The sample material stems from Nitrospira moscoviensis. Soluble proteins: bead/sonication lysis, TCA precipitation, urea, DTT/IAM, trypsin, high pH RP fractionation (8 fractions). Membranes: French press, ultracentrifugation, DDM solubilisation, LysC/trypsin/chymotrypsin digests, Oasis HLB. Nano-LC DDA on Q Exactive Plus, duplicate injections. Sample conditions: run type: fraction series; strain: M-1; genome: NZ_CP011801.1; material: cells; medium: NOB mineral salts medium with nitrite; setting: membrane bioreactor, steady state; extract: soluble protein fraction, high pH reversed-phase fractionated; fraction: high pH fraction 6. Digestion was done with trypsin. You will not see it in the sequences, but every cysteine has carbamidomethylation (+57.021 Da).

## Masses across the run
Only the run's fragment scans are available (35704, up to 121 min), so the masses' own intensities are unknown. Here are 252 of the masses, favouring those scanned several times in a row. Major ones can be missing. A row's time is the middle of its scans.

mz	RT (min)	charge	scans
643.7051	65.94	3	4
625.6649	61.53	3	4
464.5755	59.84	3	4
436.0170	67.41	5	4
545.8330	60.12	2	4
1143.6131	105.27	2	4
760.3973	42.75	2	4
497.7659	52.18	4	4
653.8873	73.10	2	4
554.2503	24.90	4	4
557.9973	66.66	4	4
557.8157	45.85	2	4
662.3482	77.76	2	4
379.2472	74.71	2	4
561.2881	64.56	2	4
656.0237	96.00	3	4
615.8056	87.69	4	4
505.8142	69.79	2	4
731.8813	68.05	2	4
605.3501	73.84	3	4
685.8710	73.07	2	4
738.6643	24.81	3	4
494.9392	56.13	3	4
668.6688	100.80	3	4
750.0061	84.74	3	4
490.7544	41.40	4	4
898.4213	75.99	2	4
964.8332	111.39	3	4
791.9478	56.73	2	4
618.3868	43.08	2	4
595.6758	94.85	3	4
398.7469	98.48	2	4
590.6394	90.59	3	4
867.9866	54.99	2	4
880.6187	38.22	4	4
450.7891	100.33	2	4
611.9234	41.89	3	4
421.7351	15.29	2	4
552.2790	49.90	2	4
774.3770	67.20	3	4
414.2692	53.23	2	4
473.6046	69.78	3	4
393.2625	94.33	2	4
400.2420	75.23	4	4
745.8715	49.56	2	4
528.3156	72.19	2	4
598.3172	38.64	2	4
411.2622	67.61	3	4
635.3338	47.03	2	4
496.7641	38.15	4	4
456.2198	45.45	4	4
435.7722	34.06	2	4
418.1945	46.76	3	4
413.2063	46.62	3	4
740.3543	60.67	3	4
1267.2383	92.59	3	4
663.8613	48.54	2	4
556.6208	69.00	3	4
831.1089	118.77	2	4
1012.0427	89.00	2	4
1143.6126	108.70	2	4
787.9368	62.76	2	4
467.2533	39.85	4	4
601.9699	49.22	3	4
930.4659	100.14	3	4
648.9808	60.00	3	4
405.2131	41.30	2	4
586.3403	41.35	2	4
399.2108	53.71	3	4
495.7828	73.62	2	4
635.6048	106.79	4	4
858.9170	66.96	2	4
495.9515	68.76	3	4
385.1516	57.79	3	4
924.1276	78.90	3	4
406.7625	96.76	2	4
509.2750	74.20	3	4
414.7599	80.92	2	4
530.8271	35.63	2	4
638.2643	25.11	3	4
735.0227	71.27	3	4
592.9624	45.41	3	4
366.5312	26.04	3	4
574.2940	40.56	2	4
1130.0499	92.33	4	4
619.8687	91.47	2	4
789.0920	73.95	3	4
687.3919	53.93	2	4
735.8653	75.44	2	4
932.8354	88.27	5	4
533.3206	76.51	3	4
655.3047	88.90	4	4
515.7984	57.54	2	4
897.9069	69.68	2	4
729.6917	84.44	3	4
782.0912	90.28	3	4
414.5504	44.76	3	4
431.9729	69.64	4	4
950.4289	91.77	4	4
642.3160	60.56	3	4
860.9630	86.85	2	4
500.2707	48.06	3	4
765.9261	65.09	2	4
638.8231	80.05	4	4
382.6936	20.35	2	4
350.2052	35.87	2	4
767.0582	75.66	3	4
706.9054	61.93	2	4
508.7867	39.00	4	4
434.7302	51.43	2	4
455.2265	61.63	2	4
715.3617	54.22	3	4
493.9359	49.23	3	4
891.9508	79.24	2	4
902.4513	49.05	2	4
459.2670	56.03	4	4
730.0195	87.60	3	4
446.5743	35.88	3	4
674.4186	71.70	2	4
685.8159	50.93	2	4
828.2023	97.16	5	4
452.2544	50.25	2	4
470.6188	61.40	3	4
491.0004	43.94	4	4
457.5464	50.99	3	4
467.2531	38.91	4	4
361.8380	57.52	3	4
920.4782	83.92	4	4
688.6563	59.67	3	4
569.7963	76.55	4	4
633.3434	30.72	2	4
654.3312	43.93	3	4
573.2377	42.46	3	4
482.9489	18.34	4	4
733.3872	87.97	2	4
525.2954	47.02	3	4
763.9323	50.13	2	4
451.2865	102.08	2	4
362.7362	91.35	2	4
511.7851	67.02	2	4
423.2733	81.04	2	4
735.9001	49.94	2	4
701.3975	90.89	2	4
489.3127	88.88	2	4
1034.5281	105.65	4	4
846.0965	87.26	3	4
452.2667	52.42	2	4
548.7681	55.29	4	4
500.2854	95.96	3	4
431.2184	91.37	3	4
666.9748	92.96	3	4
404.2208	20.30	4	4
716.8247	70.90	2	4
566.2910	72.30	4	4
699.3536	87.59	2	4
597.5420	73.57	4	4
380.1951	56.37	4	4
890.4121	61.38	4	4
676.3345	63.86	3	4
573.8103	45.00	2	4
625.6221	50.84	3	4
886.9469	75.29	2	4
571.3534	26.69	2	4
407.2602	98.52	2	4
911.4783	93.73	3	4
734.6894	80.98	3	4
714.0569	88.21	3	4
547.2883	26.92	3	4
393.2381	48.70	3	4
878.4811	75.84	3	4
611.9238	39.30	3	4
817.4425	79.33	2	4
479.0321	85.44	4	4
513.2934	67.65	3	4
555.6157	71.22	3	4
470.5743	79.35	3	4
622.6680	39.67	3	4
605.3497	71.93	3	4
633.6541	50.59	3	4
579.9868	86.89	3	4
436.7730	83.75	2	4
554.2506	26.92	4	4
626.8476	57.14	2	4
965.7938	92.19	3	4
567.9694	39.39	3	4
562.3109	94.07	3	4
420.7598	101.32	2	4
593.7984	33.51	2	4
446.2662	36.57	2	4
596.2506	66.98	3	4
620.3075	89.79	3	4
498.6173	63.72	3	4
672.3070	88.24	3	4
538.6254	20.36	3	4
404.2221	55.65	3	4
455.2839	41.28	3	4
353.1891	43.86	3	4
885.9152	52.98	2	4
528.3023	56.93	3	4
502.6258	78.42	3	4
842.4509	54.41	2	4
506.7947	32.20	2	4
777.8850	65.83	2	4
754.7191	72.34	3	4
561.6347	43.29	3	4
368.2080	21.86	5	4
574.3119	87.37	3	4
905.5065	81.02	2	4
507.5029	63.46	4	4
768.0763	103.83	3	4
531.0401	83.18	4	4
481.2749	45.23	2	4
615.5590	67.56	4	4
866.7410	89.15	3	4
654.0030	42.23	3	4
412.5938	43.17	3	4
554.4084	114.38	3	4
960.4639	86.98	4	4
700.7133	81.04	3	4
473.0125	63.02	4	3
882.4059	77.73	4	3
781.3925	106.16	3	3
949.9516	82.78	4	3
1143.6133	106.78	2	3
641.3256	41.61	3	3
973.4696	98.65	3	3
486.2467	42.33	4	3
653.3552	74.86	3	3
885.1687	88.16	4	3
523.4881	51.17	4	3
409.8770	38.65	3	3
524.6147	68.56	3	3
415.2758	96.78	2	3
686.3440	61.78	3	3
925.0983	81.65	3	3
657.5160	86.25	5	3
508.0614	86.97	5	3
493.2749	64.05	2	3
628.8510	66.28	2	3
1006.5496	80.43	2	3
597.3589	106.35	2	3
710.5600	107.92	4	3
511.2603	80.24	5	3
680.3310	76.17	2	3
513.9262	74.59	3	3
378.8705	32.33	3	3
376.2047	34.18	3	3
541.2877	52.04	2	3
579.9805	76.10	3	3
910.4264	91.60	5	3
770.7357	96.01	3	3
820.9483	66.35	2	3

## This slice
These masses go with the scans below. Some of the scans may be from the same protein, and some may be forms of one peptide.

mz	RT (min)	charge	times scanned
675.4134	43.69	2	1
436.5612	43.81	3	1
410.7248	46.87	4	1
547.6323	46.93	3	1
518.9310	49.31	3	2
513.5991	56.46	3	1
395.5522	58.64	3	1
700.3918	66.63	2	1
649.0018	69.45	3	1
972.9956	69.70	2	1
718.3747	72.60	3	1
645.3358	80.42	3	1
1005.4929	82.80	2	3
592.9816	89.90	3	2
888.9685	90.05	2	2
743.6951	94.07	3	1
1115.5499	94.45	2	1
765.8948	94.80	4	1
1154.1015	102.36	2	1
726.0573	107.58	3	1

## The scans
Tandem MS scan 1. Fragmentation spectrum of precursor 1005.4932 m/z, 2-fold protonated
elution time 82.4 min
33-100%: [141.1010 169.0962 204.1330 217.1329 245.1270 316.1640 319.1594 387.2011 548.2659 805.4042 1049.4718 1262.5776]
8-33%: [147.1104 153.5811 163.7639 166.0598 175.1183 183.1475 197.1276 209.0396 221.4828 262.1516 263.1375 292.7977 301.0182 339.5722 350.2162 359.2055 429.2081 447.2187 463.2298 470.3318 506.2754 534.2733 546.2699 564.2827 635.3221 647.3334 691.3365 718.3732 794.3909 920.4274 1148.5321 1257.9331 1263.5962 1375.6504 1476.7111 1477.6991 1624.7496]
Likeliest peptide: APFAFTINVEDSAVTQDGK, probability 99%
Annotation: y1 (147.1104) | y2 (204.1330) | y3 (319.1594) | y4 (447.2187) | y5 (548.2659) | y6 (647.3334) | y7 (718.3732) | y8 (805.4042) | y9 (920.4274) | y10 (1049.4718) | y11 (1148.5321) | y12 (1262.5776) | y13 (1375.6504) | y14 (1476.7111) | b2 (169.0962) | b3 (316.1640) | b4 (387.2011) | b5 (534.2733) | b6 (635.3221) | y4-H2O (429.2081) | a2 (141.1010) | a4 (359.2055) | a5 (506.2754) | int. PF-CO (217.1329) | int. PF (245.1270) | int. PFAF (463.2298) | int. PFAFT (564.2827)

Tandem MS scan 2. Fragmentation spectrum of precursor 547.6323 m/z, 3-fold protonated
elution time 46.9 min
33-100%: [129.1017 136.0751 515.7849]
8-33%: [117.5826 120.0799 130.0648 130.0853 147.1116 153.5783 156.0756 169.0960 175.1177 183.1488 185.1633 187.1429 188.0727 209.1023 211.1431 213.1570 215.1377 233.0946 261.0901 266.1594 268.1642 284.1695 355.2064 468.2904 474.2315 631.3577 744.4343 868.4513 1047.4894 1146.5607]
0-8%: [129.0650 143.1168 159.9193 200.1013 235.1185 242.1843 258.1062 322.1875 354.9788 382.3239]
Likeliest peptide: LKQAYYELYLAHK selected as M+1, probability 99%
Annotation: y1 (147.1116) | y2 (284.1695) | y3 (355.2064) | y4 (468.2904) | y5 (631.3577) | y6 (744.4343) | b2 (242.1843) | y1-H2O (129.1017) | y1-NH3 (130.0853) | y2-H2O (266.1594) | int. LAH (322.1875) | immonium Y (136.0751)

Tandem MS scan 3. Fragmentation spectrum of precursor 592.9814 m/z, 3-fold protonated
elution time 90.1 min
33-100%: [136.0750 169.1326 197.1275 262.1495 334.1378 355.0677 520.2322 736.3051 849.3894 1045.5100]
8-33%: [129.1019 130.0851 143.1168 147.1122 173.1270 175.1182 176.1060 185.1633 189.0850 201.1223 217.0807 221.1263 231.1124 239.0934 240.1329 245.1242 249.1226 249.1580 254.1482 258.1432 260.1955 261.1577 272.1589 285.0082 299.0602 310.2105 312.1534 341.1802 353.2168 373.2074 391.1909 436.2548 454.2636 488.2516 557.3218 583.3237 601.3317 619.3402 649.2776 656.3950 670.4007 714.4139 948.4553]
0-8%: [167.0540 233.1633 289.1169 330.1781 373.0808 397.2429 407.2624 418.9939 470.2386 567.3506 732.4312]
Likeliest peptide: FTVGTLIPVISEEESR, probability 99%
Annotation: y1 (175.1182) | y2 (262.1495) | y3 (391.1909) | y4 (520.2322) | y5 (649.2776) | y6 (736.3051) | y7 (849.3894) | y8 (948.4553) | y9 (1045.5100) | b2 (249.1226) | b6 (619.3402) | b7 (732.4312) | y2-NH3 (245.1242) | b2-H2O (231.1124) | b3-H2O (330.1781) | b5-H2O (488.2516) | b6-H2O (601.3317) | b7-H2O (714.4139) | a2 (221.1263) | int. PV-CO (169.1326) | int. TV-CO (173.1270) | int. SE-CO (189.0850) | int. PV (197.1275) | int. TV (201.1223) | int. SE (217.0807) | int. TVG-H2O (240.1329) | int. GTL-H2O (254.1482) | int. TVG (258.1432) | int. GTL (272.1589) | int. IPV (310.2105) | int. PVIS (397.2429)

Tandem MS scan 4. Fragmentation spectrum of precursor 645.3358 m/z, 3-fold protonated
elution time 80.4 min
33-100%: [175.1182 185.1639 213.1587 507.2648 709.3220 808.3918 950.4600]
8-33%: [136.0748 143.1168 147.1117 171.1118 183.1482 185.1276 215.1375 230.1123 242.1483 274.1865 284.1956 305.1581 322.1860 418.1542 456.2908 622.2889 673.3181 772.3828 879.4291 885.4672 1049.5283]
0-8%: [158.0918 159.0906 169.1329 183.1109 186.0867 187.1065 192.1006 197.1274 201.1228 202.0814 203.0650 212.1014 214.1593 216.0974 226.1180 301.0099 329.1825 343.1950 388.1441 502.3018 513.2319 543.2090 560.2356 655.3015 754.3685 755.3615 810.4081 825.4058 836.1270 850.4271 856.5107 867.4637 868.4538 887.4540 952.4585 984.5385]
Likeliest peptide: VIAATNSDLVAAVSDGQFR, probability 99%
Annotation: y1 (175.1182) | y2 (322.1860) | y4 (507.2648) | y5 (622.2889) | y6 (709.3220) | y7 (808.3918) | y8 (879.4291) | y9 (950.4600) | y10 (1049.5283) | b2 (213.1587) | b3 (284.1956) | b8 (772.3828) | b9 (885.4672) | b10 (984.5385) | y1-NH3 (158.0918) | y2-NH3 (305.1581) | b8-H2O (754.3685) | b8-NH3 (755.3615) | a2 (185.1639) | int. VA-CO (143.1168) | int. VA (171.1118) | int. IA (185.1276) | int. GQ (186.0867) | int. VS (187.1065) | int. NS (202.0814) | int. SD (203.0650) | int. TN (216.0974) | int. VAA (242.1483) | int. AAVS (329.1825) | int. SDGQ (388.1441) | int. TNSD (418.1542) | b2 13C (214.1593)

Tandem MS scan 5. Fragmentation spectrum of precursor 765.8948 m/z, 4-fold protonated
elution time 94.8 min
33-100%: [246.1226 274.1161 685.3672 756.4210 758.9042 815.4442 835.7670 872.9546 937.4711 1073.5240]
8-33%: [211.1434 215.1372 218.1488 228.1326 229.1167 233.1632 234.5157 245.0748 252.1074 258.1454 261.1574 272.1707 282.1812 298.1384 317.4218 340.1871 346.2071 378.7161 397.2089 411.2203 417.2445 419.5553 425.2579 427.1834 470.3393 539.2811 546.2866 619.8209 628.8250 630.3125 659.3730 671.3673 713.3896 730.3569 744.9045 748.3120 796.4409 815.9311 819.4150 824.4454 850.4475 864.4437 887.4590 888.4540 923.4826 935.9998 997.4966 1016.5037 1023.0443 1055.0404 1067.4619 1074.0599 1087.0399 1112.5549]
Likeliest peptide: RPGRFELANGGTLFLDEIGEMPLEAQAK selected as M+1, probability 99%
Annotation: y2 (218.1488) | y3 (346.2071) | y4 (417.2445) | y5 (546.2866) | y6 (659.3730) | y7 (756.4210) | y7(2+) (378.7161) | y8 (887.4590) | y9 (1016.5037) | y10 (1073.5240) | b12(2+) (628.8250) | b12(3+) (419.5553) | b13(2+) (685.3672) | b14(2+) (758.9042) | b15(2+) (815.4442) | b16(2+) (872.9546) | b17(2+) (937.4711) | b20(2+) (1087.0399) | b12-H2O(2+) (619.8209) | b16-NH3(2+) (864.4437) | int. PL (211.1434) | int. TL (215.1372) | int. LD (229.1167) | int. LF-CO (233.1632) | int. DE (245.0748) | int. LF (261.1574) | int. PLE (340.1871) | int. PLEA (411.2203) | int. PLEAQ (539.2811)

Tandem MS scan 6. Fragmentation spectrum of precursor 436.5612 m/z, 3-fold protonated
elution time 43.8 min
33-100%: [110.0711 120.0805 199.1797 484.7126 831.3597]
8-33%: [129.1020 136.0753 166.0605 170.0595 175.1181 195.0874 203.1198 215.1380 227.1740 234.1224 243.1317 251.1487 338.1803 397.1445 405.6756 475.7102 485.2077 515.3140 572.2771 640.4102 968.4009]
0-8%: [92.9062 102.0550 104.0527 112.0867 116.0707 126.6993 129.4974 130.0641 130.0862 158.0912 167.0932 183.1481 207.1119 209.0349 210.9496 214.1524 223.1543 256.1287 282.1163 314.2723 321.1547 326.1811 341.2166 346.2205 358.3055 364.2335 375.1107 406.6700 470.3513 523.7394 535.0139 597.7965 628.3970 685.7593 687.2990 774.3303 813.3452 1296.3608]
Likeliest peptide: LIIHGSN[Deamidated]SFYR, probability 99%
Annotation: y1 (175.1181) | y2 (338.1803) | y4 (572.2771) | y5 (687.2990) | y6 (774.3303) | y7 (831.3597) | y8(2+) (484.7126) | y10(2+) (597.7965) | b2 (227.1740) | y1-NH3 (158.0912) | y2-NH3 (321.1547) | y7-H2O (813.3452) | y8-H2O(2+) (475.7102) | a2 (199.1797) | int. HG-CO (167.0932) | int. HG (195.0874) | int. IH-CO (223.1543) | int. IH (251.1487) | int. HGS (282.1163) | int. IIH (364.2335) | int. HGSN[Deamidated] (397.1445) | immonium H (110.0711) | immonium R-NH3 (112.0867) | immonium F (120.0805) | immonium Y (136.0753)

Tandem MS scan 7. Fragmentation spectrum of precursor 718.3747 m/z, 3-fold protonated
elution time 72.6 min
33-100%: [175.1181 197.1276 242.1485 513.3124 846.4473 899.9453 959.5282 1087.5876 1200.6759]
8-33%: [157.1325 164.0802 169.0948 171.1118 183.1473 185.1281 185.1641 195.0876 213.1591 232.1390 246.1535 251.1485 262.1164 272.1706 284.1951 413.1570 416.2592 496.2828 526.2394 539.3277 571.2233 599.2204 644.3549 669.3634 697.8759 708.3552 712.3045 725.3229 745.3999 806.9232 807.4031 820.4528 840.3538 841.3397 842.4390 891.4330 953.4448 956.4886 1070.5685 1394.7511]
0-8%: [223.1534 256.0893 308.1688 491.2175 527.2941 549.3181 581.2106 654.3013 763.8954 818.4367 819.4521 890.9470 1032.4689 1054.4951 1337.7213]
Likeliest peptide: AAVLN[Deamidated]ASMGHIQITTMPAVAR, probability 95%
Annotation: y1 (175.1181) | y2 (246.1535) | y4 (416.2592) | y5 (513.3124) | y6 (644.3549) | y7 (745.3999) | y8 (846.4473) | y9 (959.5282) | y10 (1087.5876) | y11 (1200.6759) | y12 (1337.7213) | y12(2+) (669.3634) | y13 (1394.7511) | y13(2+) (697.8759) | y16(2+) (842.4390) | y17(2+) (899.9453) | y18(2+) (956.4886) | b3 (242.1485) | b10 (953.4448) | y5-NH3 (496.2828) | y10-NH3 (1070.5685) | y17-H2O(2+) (890.9470) | y17-NH3(2+) (891.4330) | int. PA (169.0948) | int. AV (171.1118) | int. VL-CO (185.1641) | int. GH (195.0876) | int. VL (213.1591) | int. HI-CO (223.1534) | int. HI (251.1485) | int. AVL (284.1951) | int. GHI (308.1688) | int. SMGH (413.1570)

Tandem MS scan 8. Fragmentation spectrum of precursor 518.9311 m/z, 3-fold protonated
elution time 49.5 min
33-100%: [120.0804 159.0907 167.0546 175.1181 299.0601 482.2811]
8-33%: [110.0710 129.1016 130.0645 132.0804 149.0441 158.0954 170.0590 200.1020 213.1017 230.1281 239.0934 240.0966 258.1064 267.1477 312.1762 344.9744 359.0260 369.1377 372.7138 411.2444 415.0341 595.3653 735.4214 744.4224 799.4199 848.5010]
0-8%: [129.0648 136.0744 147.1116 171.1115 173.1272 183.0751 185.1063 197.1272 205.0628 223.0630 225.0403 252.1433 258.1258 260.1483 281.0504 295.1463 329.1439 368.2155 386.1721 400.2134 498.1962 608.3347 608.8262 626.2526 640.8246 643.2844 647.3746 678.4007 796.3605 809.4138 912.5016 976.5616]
Likeliest peptide: WAQEQLGM[Oxidation]IAVHR, probability 99%
Annotation: y1 (175.1181) | y2 (312.1762) | y3 (411.2444) | y4 (482.2811) | y5 (595.3653) | y7 (799.4199) | y7(2+) (400.2134) | y8 (912.5016) | b2 (258.1258) | b5 (643.2844) | y2-NH3 (295.1463) | y6-CH4SO (678.4007) | y7-CH4SO (735.4214) | y7-CH4SO(2+) (368.2155) | y8-CH4SO (848.5010) | y9-CH4SO (976.5616) | y11-NH3(2+) (640.8246) | b4-NH3 (498.1962) | b5-NH3 (626.2526) | b7-NH3 (796.3605) | a2 (230.1281) | int. AQE (329.1439) | immonium H (110.0710) | immonium W (159.0907)

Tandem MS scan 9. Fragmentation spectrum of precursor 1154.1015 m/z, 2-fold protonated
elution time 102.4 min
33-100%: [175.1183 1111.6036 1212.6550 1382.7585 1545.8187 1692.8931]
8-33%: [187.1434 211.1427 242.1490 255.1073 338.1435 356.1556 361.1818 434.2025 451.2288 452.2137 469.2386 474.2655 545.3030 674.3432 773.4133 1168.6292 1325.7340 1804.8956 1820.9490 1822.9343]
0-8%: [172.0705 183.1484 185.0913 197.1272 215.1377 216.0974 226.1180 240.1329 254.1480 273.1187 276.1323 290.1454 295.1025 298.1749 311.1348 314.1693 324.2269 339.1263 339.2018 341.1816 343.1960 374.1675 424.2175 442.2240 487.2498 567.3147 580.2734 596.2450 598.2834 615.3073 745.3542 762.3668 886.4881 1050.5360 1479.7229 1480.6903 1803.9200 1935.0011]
Likeliest peptide: GNTTLQFYGLTPQLVEAIADR, probability 99%
Annotation: y1 (175.1183) | y2 (290.1454) | y3 (361.1818) | y4 (474.2655) | y5 (545.3030) | y6 (674.3432) | y7 (773.4133) | y8 (886.4881) | y10 (1111.6036) | y11 (1212.6550) | y12 (1325.7340) | y13 (1382.7585) | y14 (1545.8187) | y15 (1692.8931) | y16 (1820.9490) | b2 (172.0705) | b3 (273.1187) | b4 (374.1675) | b5 (487.2498) | b6 (615.3073) | y16-NH3 (1803.9200) | b3-H2O (255.1073) | b4-H2O (356.1556) | b5-H2O (469.2386) | b6-NH3 (598.2834) | b7-NH3 (745.3542) | int. TL-CO (187.1434) | int. TL-H2O (197.1272) | int. TL (215.1377) | int. NT (216.0974) | int. PQ (226.1180) | int. LQ (242.1490) | int. QF (276.1323) | int. EAI (314.1693) | int. PQL (339.2018) | int. TLQ (343.1960) | int. PQLVE (567.3147)

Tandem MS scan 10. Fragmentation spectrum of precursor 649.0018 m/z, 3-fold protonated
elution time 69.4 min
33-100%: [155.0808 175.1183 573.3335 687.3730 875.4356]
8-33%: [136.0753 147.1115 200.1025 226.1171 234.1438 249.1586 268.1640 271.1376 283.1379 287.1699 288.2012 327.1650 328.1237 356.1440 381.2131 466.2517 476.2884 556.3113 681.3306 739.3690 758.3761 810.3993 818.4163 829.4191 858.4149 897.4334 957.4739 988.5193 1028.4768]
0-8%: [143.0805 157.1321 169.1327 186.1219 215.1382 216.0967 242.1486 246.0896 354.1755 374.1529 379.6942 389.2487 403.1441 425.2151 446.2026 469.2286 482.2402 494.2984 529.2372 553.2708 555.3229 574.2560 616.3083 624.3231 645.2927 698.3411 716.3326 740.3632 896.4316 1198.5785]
Likeliest peptide: IYGPQGAAAQLGMNPSTLR, probability 99%
Annotation: y1 (175.1183) | y2 (288.2012) | y3 (389.2487) | y5 (573.3335) | y5(2+) (287.1699) | y6 (687.3730) | y7 (818.4163) | y8 (875.4356) | y9 (988.5193) | b6 (616.3083) | b8 (758.3761) | b9 (829.4191) | b10 (957.4739) | y3-H2O(2+) (186.1219) | y5-H2O (555.3229) | y5-NH3 (556.3113) | y8-NH3 (858.4149) | b8-H2O (740.3632) | a2 (249.1586) | int. AA (143.0805) | int. AQ (200.1025) | int. TL (215.1382) | int. PQ (226.1171) | int. QL (242.1486) | int. MN (246.0896) | int. AAQ (271.1376) | int. GPQ (283.1379) | int. PQGA (354.1755) | int. PQGAA (425.2151) | int. YGPQ (446.2026) | immonium Y (136.0753)
Likely also present: PGLMSADEIFSK (2+, m/z 647.82): y1 (147.1115) | b2 (155.0808) | y2 (234.1438) | b3 (268.1640) | y3 (381.2131) | y4 (494.2984) | y8 (896.4316)

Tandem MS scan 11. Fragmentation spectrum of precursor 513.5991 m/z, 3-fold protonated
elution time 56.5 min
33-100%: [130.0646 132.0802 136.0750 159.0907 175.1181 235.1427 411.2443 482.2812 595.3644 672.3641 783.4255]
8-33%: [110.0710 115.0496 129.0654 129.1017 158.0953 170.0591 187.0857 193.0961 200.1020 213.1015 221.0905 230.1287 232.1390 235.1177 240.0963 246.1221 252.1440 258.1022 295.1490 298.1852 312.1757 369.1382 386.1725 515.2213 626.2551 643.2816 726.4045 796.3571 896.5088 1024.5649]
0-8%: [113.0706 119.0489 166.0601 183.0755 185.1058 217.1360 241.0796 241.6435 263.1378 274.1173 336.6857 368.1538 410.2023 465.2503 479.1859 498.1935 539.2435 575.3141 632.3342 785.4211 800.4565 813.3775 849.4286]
Relative to scan 8, this peptide measures about 16.00 Da lighter. Recurring here: scan 8's b5, y1, y2, y3, y4 and y5. Moved by the same mass: that scan's y7 to 783.4255, y8 to 896.5088.
Likeliest peptide: WAQEQLGMIAVHR, probability 99%
Annotation: y1 (175.1181) | y2 (312.1757) | y3 (411.2443) | y4 (482.2812) | y4(2+) (241.6435) | y5 (595.3644) | y5(2+) (298.1852) | y6 (726.4045) | y7 (783.4255) | y8 (896.5088) | y9 (1024.5649) | b4 (515.2213) | b5 (643.2816) | b7 (813.3775) | y2-NH3 (295.1490) | y4-NH3 (465.2503) | y11-H2O(2+) (632.3342) | b4-NH3 (498.1935) | b5-NH3 (626.2551) | b7-NH3 (796.3571) | a2 (230.1287) | int. AQ (200.1020) | immonium H (110.0710) | immonium W (159.0907)

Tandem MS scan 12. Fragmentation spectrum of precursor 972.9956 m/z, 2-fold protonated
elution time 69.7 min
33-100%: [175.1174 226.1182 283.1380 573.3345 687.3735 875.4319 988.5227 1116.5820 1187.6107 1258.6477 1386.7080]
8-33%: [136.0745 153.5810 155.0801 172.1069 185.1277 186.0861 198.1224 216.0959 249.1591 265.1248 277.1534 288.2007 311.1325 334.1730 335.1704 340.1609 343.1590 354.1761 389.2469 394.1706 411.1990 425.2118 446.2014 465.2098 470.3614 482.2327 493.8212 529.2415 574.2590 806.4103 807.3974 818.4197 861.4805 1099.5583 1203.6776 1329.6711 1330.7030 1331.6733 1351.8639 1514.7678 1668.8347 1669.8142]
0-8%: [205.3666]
Same neutral mass as scan 10, at another charge and at about the same time. Recurring here: scan 10's y1, y2, y3, y5, y6, y7, y8 and y9.
Likeliest peptide: IYGPQGAAAQLGMNPSTLR, probability 99%
Annotation: y1 (175.1174) | y2 (288.2007) | y3 (389.2469) | y5 (573.3345) | y6 (687.3735) | y7 (818.4197) | y8 (875.4319) | y9 (988.5227) | y10 (1116.5820) | y11 (1187.6107) | y12 (1258.6477) | y13 (1329.6711) | y14 (1386.7080) | y15 (1514.7678) | y16(2+) (806.4103) | y17 (1668.8347) | b2 (277.1534) | b3 (334.1730) | y10-NH3 (1099.5583) | a2 (249.1591) | int. GP (155.0801) | int. QG (186.0861) | int. PQ-CO (198.1224) | int. PQ (226.1182) | int. GPQ (283.1380) | int. GPQG (340.1609) | int. PQGA (354.1761) | int. PQGAA (425.2118) | int. YGPQ (446.2014) | immonium Y (136.0745)

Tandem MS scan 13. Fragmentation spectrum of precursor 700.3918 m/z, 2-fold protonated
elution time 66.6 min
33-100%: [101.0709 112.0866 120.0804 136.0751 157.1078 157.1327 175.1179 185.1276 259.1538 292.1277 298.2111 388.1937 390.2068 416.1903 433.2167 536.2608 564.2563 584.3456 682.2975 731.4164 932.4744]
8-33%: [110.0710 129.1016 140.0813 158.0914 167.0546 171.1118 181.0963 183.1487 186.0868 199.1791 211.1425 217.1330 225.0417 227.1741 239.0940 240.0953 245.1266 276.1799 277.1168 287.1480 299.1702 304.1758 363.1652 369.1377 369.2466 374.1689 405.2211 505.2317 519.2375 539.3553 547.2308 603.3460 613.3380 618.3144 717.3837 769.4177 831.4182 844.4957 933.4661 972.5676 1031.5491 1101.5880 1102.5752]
Likeliest peptide: ALLAVTNVLN[Deamidated]SQR, probability 98%
Annotation: y1 (175.1179) | y3 (390.2068) | y4 (505.2317) | y5 (618.3144) | y6 (717.3837) | y7 (831.4182) | y8 (932.4744) | y9 (1031.5491) | y10 (1102.5752) | b2 (185.1276) | b3 (298.2111) | b4 (369.2466) | y1-H2O (157.1078) | y1-NH3 (158.0914) | a2 (157.1327) | immonium Q (101.0709) | immonium R-NH3 (112.0866)

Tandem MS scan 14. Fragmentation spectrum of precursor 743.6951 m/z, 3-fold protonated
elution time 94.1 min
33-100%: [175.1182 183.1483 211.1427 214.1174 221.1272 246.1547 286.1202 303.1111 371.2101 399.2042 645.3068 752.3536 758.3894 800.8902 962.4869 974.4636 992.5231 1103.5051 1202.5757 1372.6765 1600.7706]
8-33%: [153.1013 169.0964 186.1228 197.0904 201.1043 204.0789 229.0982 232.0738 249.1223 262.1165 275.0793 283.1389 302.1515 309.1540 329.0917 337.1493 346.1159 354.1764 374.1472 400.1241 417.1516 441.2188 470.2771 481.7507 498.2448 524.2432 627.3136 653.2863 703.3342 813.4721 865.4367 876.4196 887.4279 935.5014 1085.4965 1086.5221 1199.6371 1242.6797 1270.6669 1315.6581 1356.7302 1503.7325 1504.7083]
Likeliest peptide: VNCAALPMGLVESELFGHER, probability 99%
Annotation: y1 (175.1182) | y3 (441.2188) | y5 (645.3068) | y6 (758.3894) | y7 (887.4279) | y8 (974.4636) | y9 (1103.5051) | y10 (1202.5757) | y11 (1315.6581) | y12 (1372.6765) | y14 (1600.7706) | y14(2+) (800.8902) | b2 (214.1174) | b3 (374.1472) | y9-H2O (1085.4965) | b2-NH3 (197.0904) | a2 (186.1228) | int. PMG (286.1202) | int. MGL (302.1515) | int. CAA (303.1111) | int. NCA (346.1159) | int. LPMG (399.2042) | int. NCAA (417.1516) | int. PMGLVE (627.3136)

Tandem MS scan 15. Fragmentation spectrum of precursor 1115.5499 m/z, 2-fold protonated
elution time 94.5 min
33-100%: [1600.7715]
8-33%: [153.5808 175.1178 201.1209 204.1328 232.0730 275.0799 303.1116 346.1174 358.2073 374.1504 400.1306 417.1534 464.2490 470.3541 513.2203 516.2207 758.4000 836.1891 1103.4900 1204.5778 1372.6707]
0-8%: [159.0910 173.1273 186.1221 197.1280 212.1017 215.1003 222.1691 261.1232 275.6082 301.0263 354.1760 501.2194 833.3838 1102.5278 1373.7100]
Likeliest peptide: VNCAALPMGLVESELFGHER selected as M+1, probability 85%; else something unlisted, probability 15%
Annotation: y1 (175.1178) | y6 (758.4000) | y9 (1103.4900) | y12 (1372.6707) | y14 (1600.7715) | b3 (374.1504) | b5 (516.2207) | a2 (186.1221) | int. CAA (303.1116) | int. NCA (346.1174) | int. NCAA (417.1534)

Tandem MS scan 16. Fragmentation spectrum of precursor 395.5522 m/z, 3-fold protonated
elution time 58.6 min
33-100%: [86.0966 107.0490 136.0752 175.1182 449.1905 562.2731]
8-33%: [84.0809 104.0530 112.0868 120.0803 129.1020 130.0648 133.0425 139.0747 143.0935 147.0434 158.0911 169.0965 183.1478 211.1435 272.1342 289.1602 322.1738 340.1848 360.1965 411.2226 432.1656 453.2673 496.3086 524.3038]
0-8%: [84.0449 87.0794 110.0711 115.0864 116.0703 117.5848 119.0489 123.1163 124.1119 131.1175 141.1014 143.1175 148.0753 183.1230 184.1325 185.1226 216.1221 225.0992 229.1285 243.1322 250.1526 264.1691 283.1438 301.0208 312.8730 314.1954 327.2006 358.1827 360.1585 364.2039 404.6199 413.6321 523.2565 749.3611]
Likeliest peptide: APLELVLCNR, probability 99%
Annotation: y1 (175.1182) | y2 (289.1602) | y3 (449.1905) | y3(2+) (225.0992) | y4 (562.2731) | b2 (169.0965) | b4 (411.2226) | b5 (524.3038) | y1-NH3 (158.0911) | y2-NH3 (272.1342) | y3-NH3 (432.1656) | b3-H2O (264.1691) | a2 (141.1014) | a5 (496.3086) | int. PL-CO (183.1478) | int. PL (211.1435) | int. LE (243.1322) | int. PLE-H2O (322.1738) | int. PLE (340.1848) | int. PLEL (453.2673) | immonium E-H2O (84.0449) | immonium L/I (86.0966) | immonium R-NH3 (112.0868) | immonium C(cam) (133.0425)

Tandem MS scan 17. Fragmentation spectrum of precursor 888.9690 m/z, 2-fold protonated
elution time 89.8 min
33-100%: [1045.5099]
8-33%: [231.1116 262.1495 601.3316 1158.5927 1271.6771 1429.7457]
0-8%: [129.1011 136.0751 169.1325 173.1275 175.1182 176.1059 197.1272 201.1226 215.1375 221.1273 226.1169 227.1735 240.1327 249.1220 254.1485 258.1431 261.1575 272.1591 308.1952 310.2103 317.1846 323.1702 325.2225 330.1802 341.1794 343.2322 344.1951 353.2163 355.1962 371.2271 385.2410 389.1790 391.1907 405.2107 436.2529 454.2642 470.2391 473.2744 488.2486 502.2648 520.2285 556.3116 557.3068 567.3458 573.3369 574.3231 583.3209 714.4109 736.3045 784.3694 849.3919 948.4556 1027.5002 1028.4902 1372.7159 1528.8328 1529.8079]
Same neutral mass as scan 3, at another charge and at about the same time. Recurring here: that scan's y1, y2, y3, y4, y6, y7, y8 and y9.
Likeliest peptide: FTVGTLIPVISEEESR, probability 99%
Annotation: y1 (175.1182) | y2 (262.1495) | y3 (391.1907) | y4 (520.2285) | y6 (736.3045) | y7 (849.3919) | y8 (948.4556) | y9 (1045.5099) | y10 (1158.5927) | y11 (1271.6771) | y12 (1372.7159) | y13 (1429.7457) | b2 (249.1220) | b4 (405.2107) | y9-H2O (1027.5002) | y9-NH3 (1028.4902) | b2-H2O (231.1116) | b3-H2O (330.1802) | b5-H2O (488.2486) | b6-H2O (601.3316) | b7-H2O (714.4109) | a2 (221.1273) | int. PV-CO (169.1325) | int. TV-CO (173.1275) | int. PV (197.1272) | int. TV (201.1226) | int. TL (215.1375) | int. LI (227.1735) | int. TVG-H2O (240.1327) | int. GTL-H2O (254.1485) | int. TVG (258.1431) | int. GTL (272.1591) | int. IPV (310.2103) | int. VGTL (371.2271) | int. GTLI (385.2410)

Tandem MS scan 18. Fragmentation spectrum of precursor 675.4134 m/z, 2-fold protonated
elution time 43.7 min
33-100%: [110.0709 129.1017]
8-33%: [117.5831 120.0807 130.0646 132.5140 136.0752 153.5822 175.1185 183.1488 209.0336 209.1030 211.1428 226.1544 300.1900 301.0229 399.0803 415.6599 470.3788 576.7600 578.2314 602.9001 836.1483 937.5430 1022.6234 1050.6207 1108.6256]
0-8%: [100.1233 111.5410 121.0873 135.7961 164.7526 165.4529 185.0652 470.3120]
Likeliest peptide: KLGVTRPANLPIA, probability 90%
Annotation: y3 (300.1900) | y11 (1108.6256) | b9 (937.5430)

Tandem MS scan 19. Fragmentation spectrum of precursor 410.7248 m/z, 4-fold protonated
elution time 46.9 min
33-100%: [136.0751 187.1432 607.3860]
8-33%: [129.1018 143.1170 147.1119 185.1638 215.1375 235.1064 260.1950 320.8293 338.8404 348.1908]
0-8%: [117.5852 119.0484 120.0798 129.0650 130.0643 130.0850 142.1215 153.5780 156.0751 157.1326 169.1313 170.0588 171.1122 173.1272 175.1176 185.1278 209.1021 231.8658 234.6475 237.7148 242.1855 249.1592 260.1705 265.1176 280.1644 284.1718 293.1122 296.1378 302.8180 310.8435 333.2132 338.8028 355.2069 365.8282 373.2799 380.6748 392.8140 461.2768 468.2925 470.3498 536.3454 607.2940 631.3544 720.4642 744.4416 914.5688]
Likeliest peptide: LKQAYYELYLAHK, probability 99%
Annotation: y1 (147.1119) | y2 (284.1718) | y3 (355.2069) | y4 (468.2925) | y4(2+) (234.6475) | y5 (631.3544) | y6 (744.4416) | b2 (242.1855) | y1-H2O (129.1018) | y1-NH3 (130.0850) | int. YLA (348.1908) | int. LYLA (461.2768) | immonium Y (136.0751)

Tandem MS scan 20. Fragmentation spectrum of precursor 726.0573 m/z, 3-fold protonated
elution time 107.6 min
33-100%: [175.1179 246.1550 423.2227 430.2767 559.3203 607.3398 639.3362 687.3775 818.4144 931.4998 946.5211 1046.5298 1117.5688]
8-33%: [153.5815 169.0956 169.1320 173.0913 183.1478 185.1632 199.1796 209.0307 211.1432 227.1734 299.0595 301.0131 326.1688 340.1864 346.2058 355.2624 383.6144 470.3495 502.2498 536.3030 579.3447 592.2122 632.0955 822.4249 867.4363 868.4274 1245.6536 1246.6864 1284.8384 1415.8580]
Likeliest peptide: APPLDIPLELADLMQEALAR, probability 99%
Annotation: y1 (175.1179) | y2 (246.1550) | y4 (430.2767) | y5 (559.3203) | y6 (687.3775) | y7 (818.4144) | y8 (931.4998) | y9 (1046.5298) | y10 (1117.5688) | b2 (169.0956) | b6 (607.3398) | b9 (946.5211) | b12 (1245.6536) | a6 (579.3447) | int. PL-CO (183.1478) | int. PL (211.1432) | int. PLD (326.1688) | int. PLE (340.1864) | int. PPLD (423.2227) | int. PPLDI (536.3030) | int. PLELAD (639.3362)

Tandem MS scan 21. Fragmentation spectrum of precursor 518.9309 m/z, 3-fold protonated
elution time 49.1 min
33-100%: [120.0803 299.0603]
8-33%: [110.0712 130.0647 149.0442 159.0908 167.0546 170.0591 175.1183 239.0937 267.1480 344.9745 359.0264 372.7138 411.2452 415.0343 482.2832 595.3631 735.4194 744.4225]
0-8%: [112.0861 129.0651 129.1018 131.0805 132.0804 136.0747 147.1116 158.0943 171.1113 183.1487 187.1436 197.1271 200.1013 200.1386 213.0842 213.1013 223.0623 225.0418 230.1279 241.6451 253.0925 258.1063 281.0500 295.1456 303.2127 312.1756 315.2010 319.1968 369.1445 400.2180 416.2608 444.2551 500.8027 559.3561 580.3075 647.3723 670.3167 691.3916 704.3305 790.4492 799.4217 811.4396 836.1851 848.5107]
The same precursor as scan 8 and at about the same time. Recurring here: scan 8's y1, y2, y3, y4, y5, y7 and y7(2+).
Likeliest peptide: WAQEQLGM[Oxidation]IAVHR, probability 99%
Annotation: y1 (175.1183) | y2 (312.1756) | y3 (411.2452) | y4 (482.2832) | y4(2+) (241.6451) | y5 (595.3631) | y7 (799.4217) | y7(2+) (400.2180) | y1-NH3 (158.0943) | y2-NH3 (295.1456) | y7-CH4SO (735.4194) | y8-CH4SO (848.5107) | a2 (230.1279) | immonium H (110.0712) | immonium R-NH3 (112.0861) | immonium W (159.0908)

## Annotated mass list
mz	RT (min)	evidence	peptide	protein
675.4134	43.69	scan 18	KLGVTRPANLPIA	nifA
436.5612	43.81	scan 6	LIIHGSN[Deamidated]SFYR	DUF3386 family protein (A0A0K2GCX5)
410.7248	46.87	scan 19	LKQAYYELYLAHK	Putative heavy metal efflux pump protein CzcC (A0A0K2GFD8)
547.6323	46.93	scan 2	LKQAYYELYLAHK selected as M+1	Putative heavy metal efflux pump protein CzcC (A0A0K2GFD8)
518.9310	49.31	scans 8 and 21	WAQEQLGM[Oxidation]IAVHR	DUF3386 family protein (A0A0K2GCX5)
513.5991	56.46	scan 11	WAQEQLGMIAVHR	DUF3386 family protein (A0A0K2GCX5)
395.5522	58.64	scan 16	APLELVLCNR	C-methyltransferase (A0A0K2GGB2)
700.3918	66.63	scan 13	ALLAVTNVLN[Deamidated]SQR	nifA
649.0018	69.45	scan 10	IYGPQGAAAQLGMNPSTLR	nifA
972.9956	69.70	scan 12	IYGPQGAAAQLGMNPSTLR	nifA
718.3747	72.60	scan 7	AAVLN[Deamidated]ASMGHIQITTMPAVAR	GYD family protein (A0A0K2G7B1)
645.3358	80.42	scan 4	VIAATNSDLVAAVSDGQFR	nifA
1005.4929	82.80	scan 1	APFAFTINVEDSAVTQDGK	DUF3386 family protein (A0A0K2GCX5)
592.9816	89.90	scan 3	FTVGTLIPVISEEESR	C-methyltransferase (A0A0K2GGB2)
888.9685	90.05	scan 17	FTVGTLIPVISEEESR	C-methyltransferase (A0A0K2GGB2)
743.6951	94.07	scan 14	VNCAALPMGLVESELFGHER	nifA
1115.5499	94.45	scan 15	VNCAALPMGLVESELFGHER selected as M+1	nifA
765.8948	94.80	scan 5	RPGRFELANGGTLFLDEIGEMPLEAQAK selected as M+1	nifA
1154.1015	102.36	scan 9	GNTTLQFYGLTPQLVEAIADR	C-methyltransferase (A0A0K2GGB2)
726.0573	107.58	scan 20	APPLDIPLELADLMQEALAR	Putative heavy metal efflux pump protein CzcC (A0A0K2GFD8)

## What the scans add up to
- Scans 1, 6, 8, 11 and 21: 3 peptides of DUF3386 family protein (NITMOv2_2388, A0A0K2GCX5). These scans cover residues 75-87, 114-124 and 143-161 of its 224 residues.
- Scans 2, 19 and 20: 2 peptides of Putative heavy metal efflux pump protein CzcC (NITMOv2_2911, A0A0K2GFD8). These scans cover residues 26-45 and 140-152 of its 424 residues.
- Scans 3, 9, 16 and 17: 3 peptides of C-methyltransferase (NITMOv2_3502, A0A0K2GGB2). These scans cover residues 46-55, 338-358 and 366-381 of its 425 residues.
- Scans 4, 5, 10, 12, 13, 14, 15 and 18: 6 peptides of Nif-specific regulatory protein NifA (nifA, A0A0K2GIZ6). These scans cover residues 10-22, 253-272, 282-309, 334-352, 473-491 and 496-508 of its 508 residues.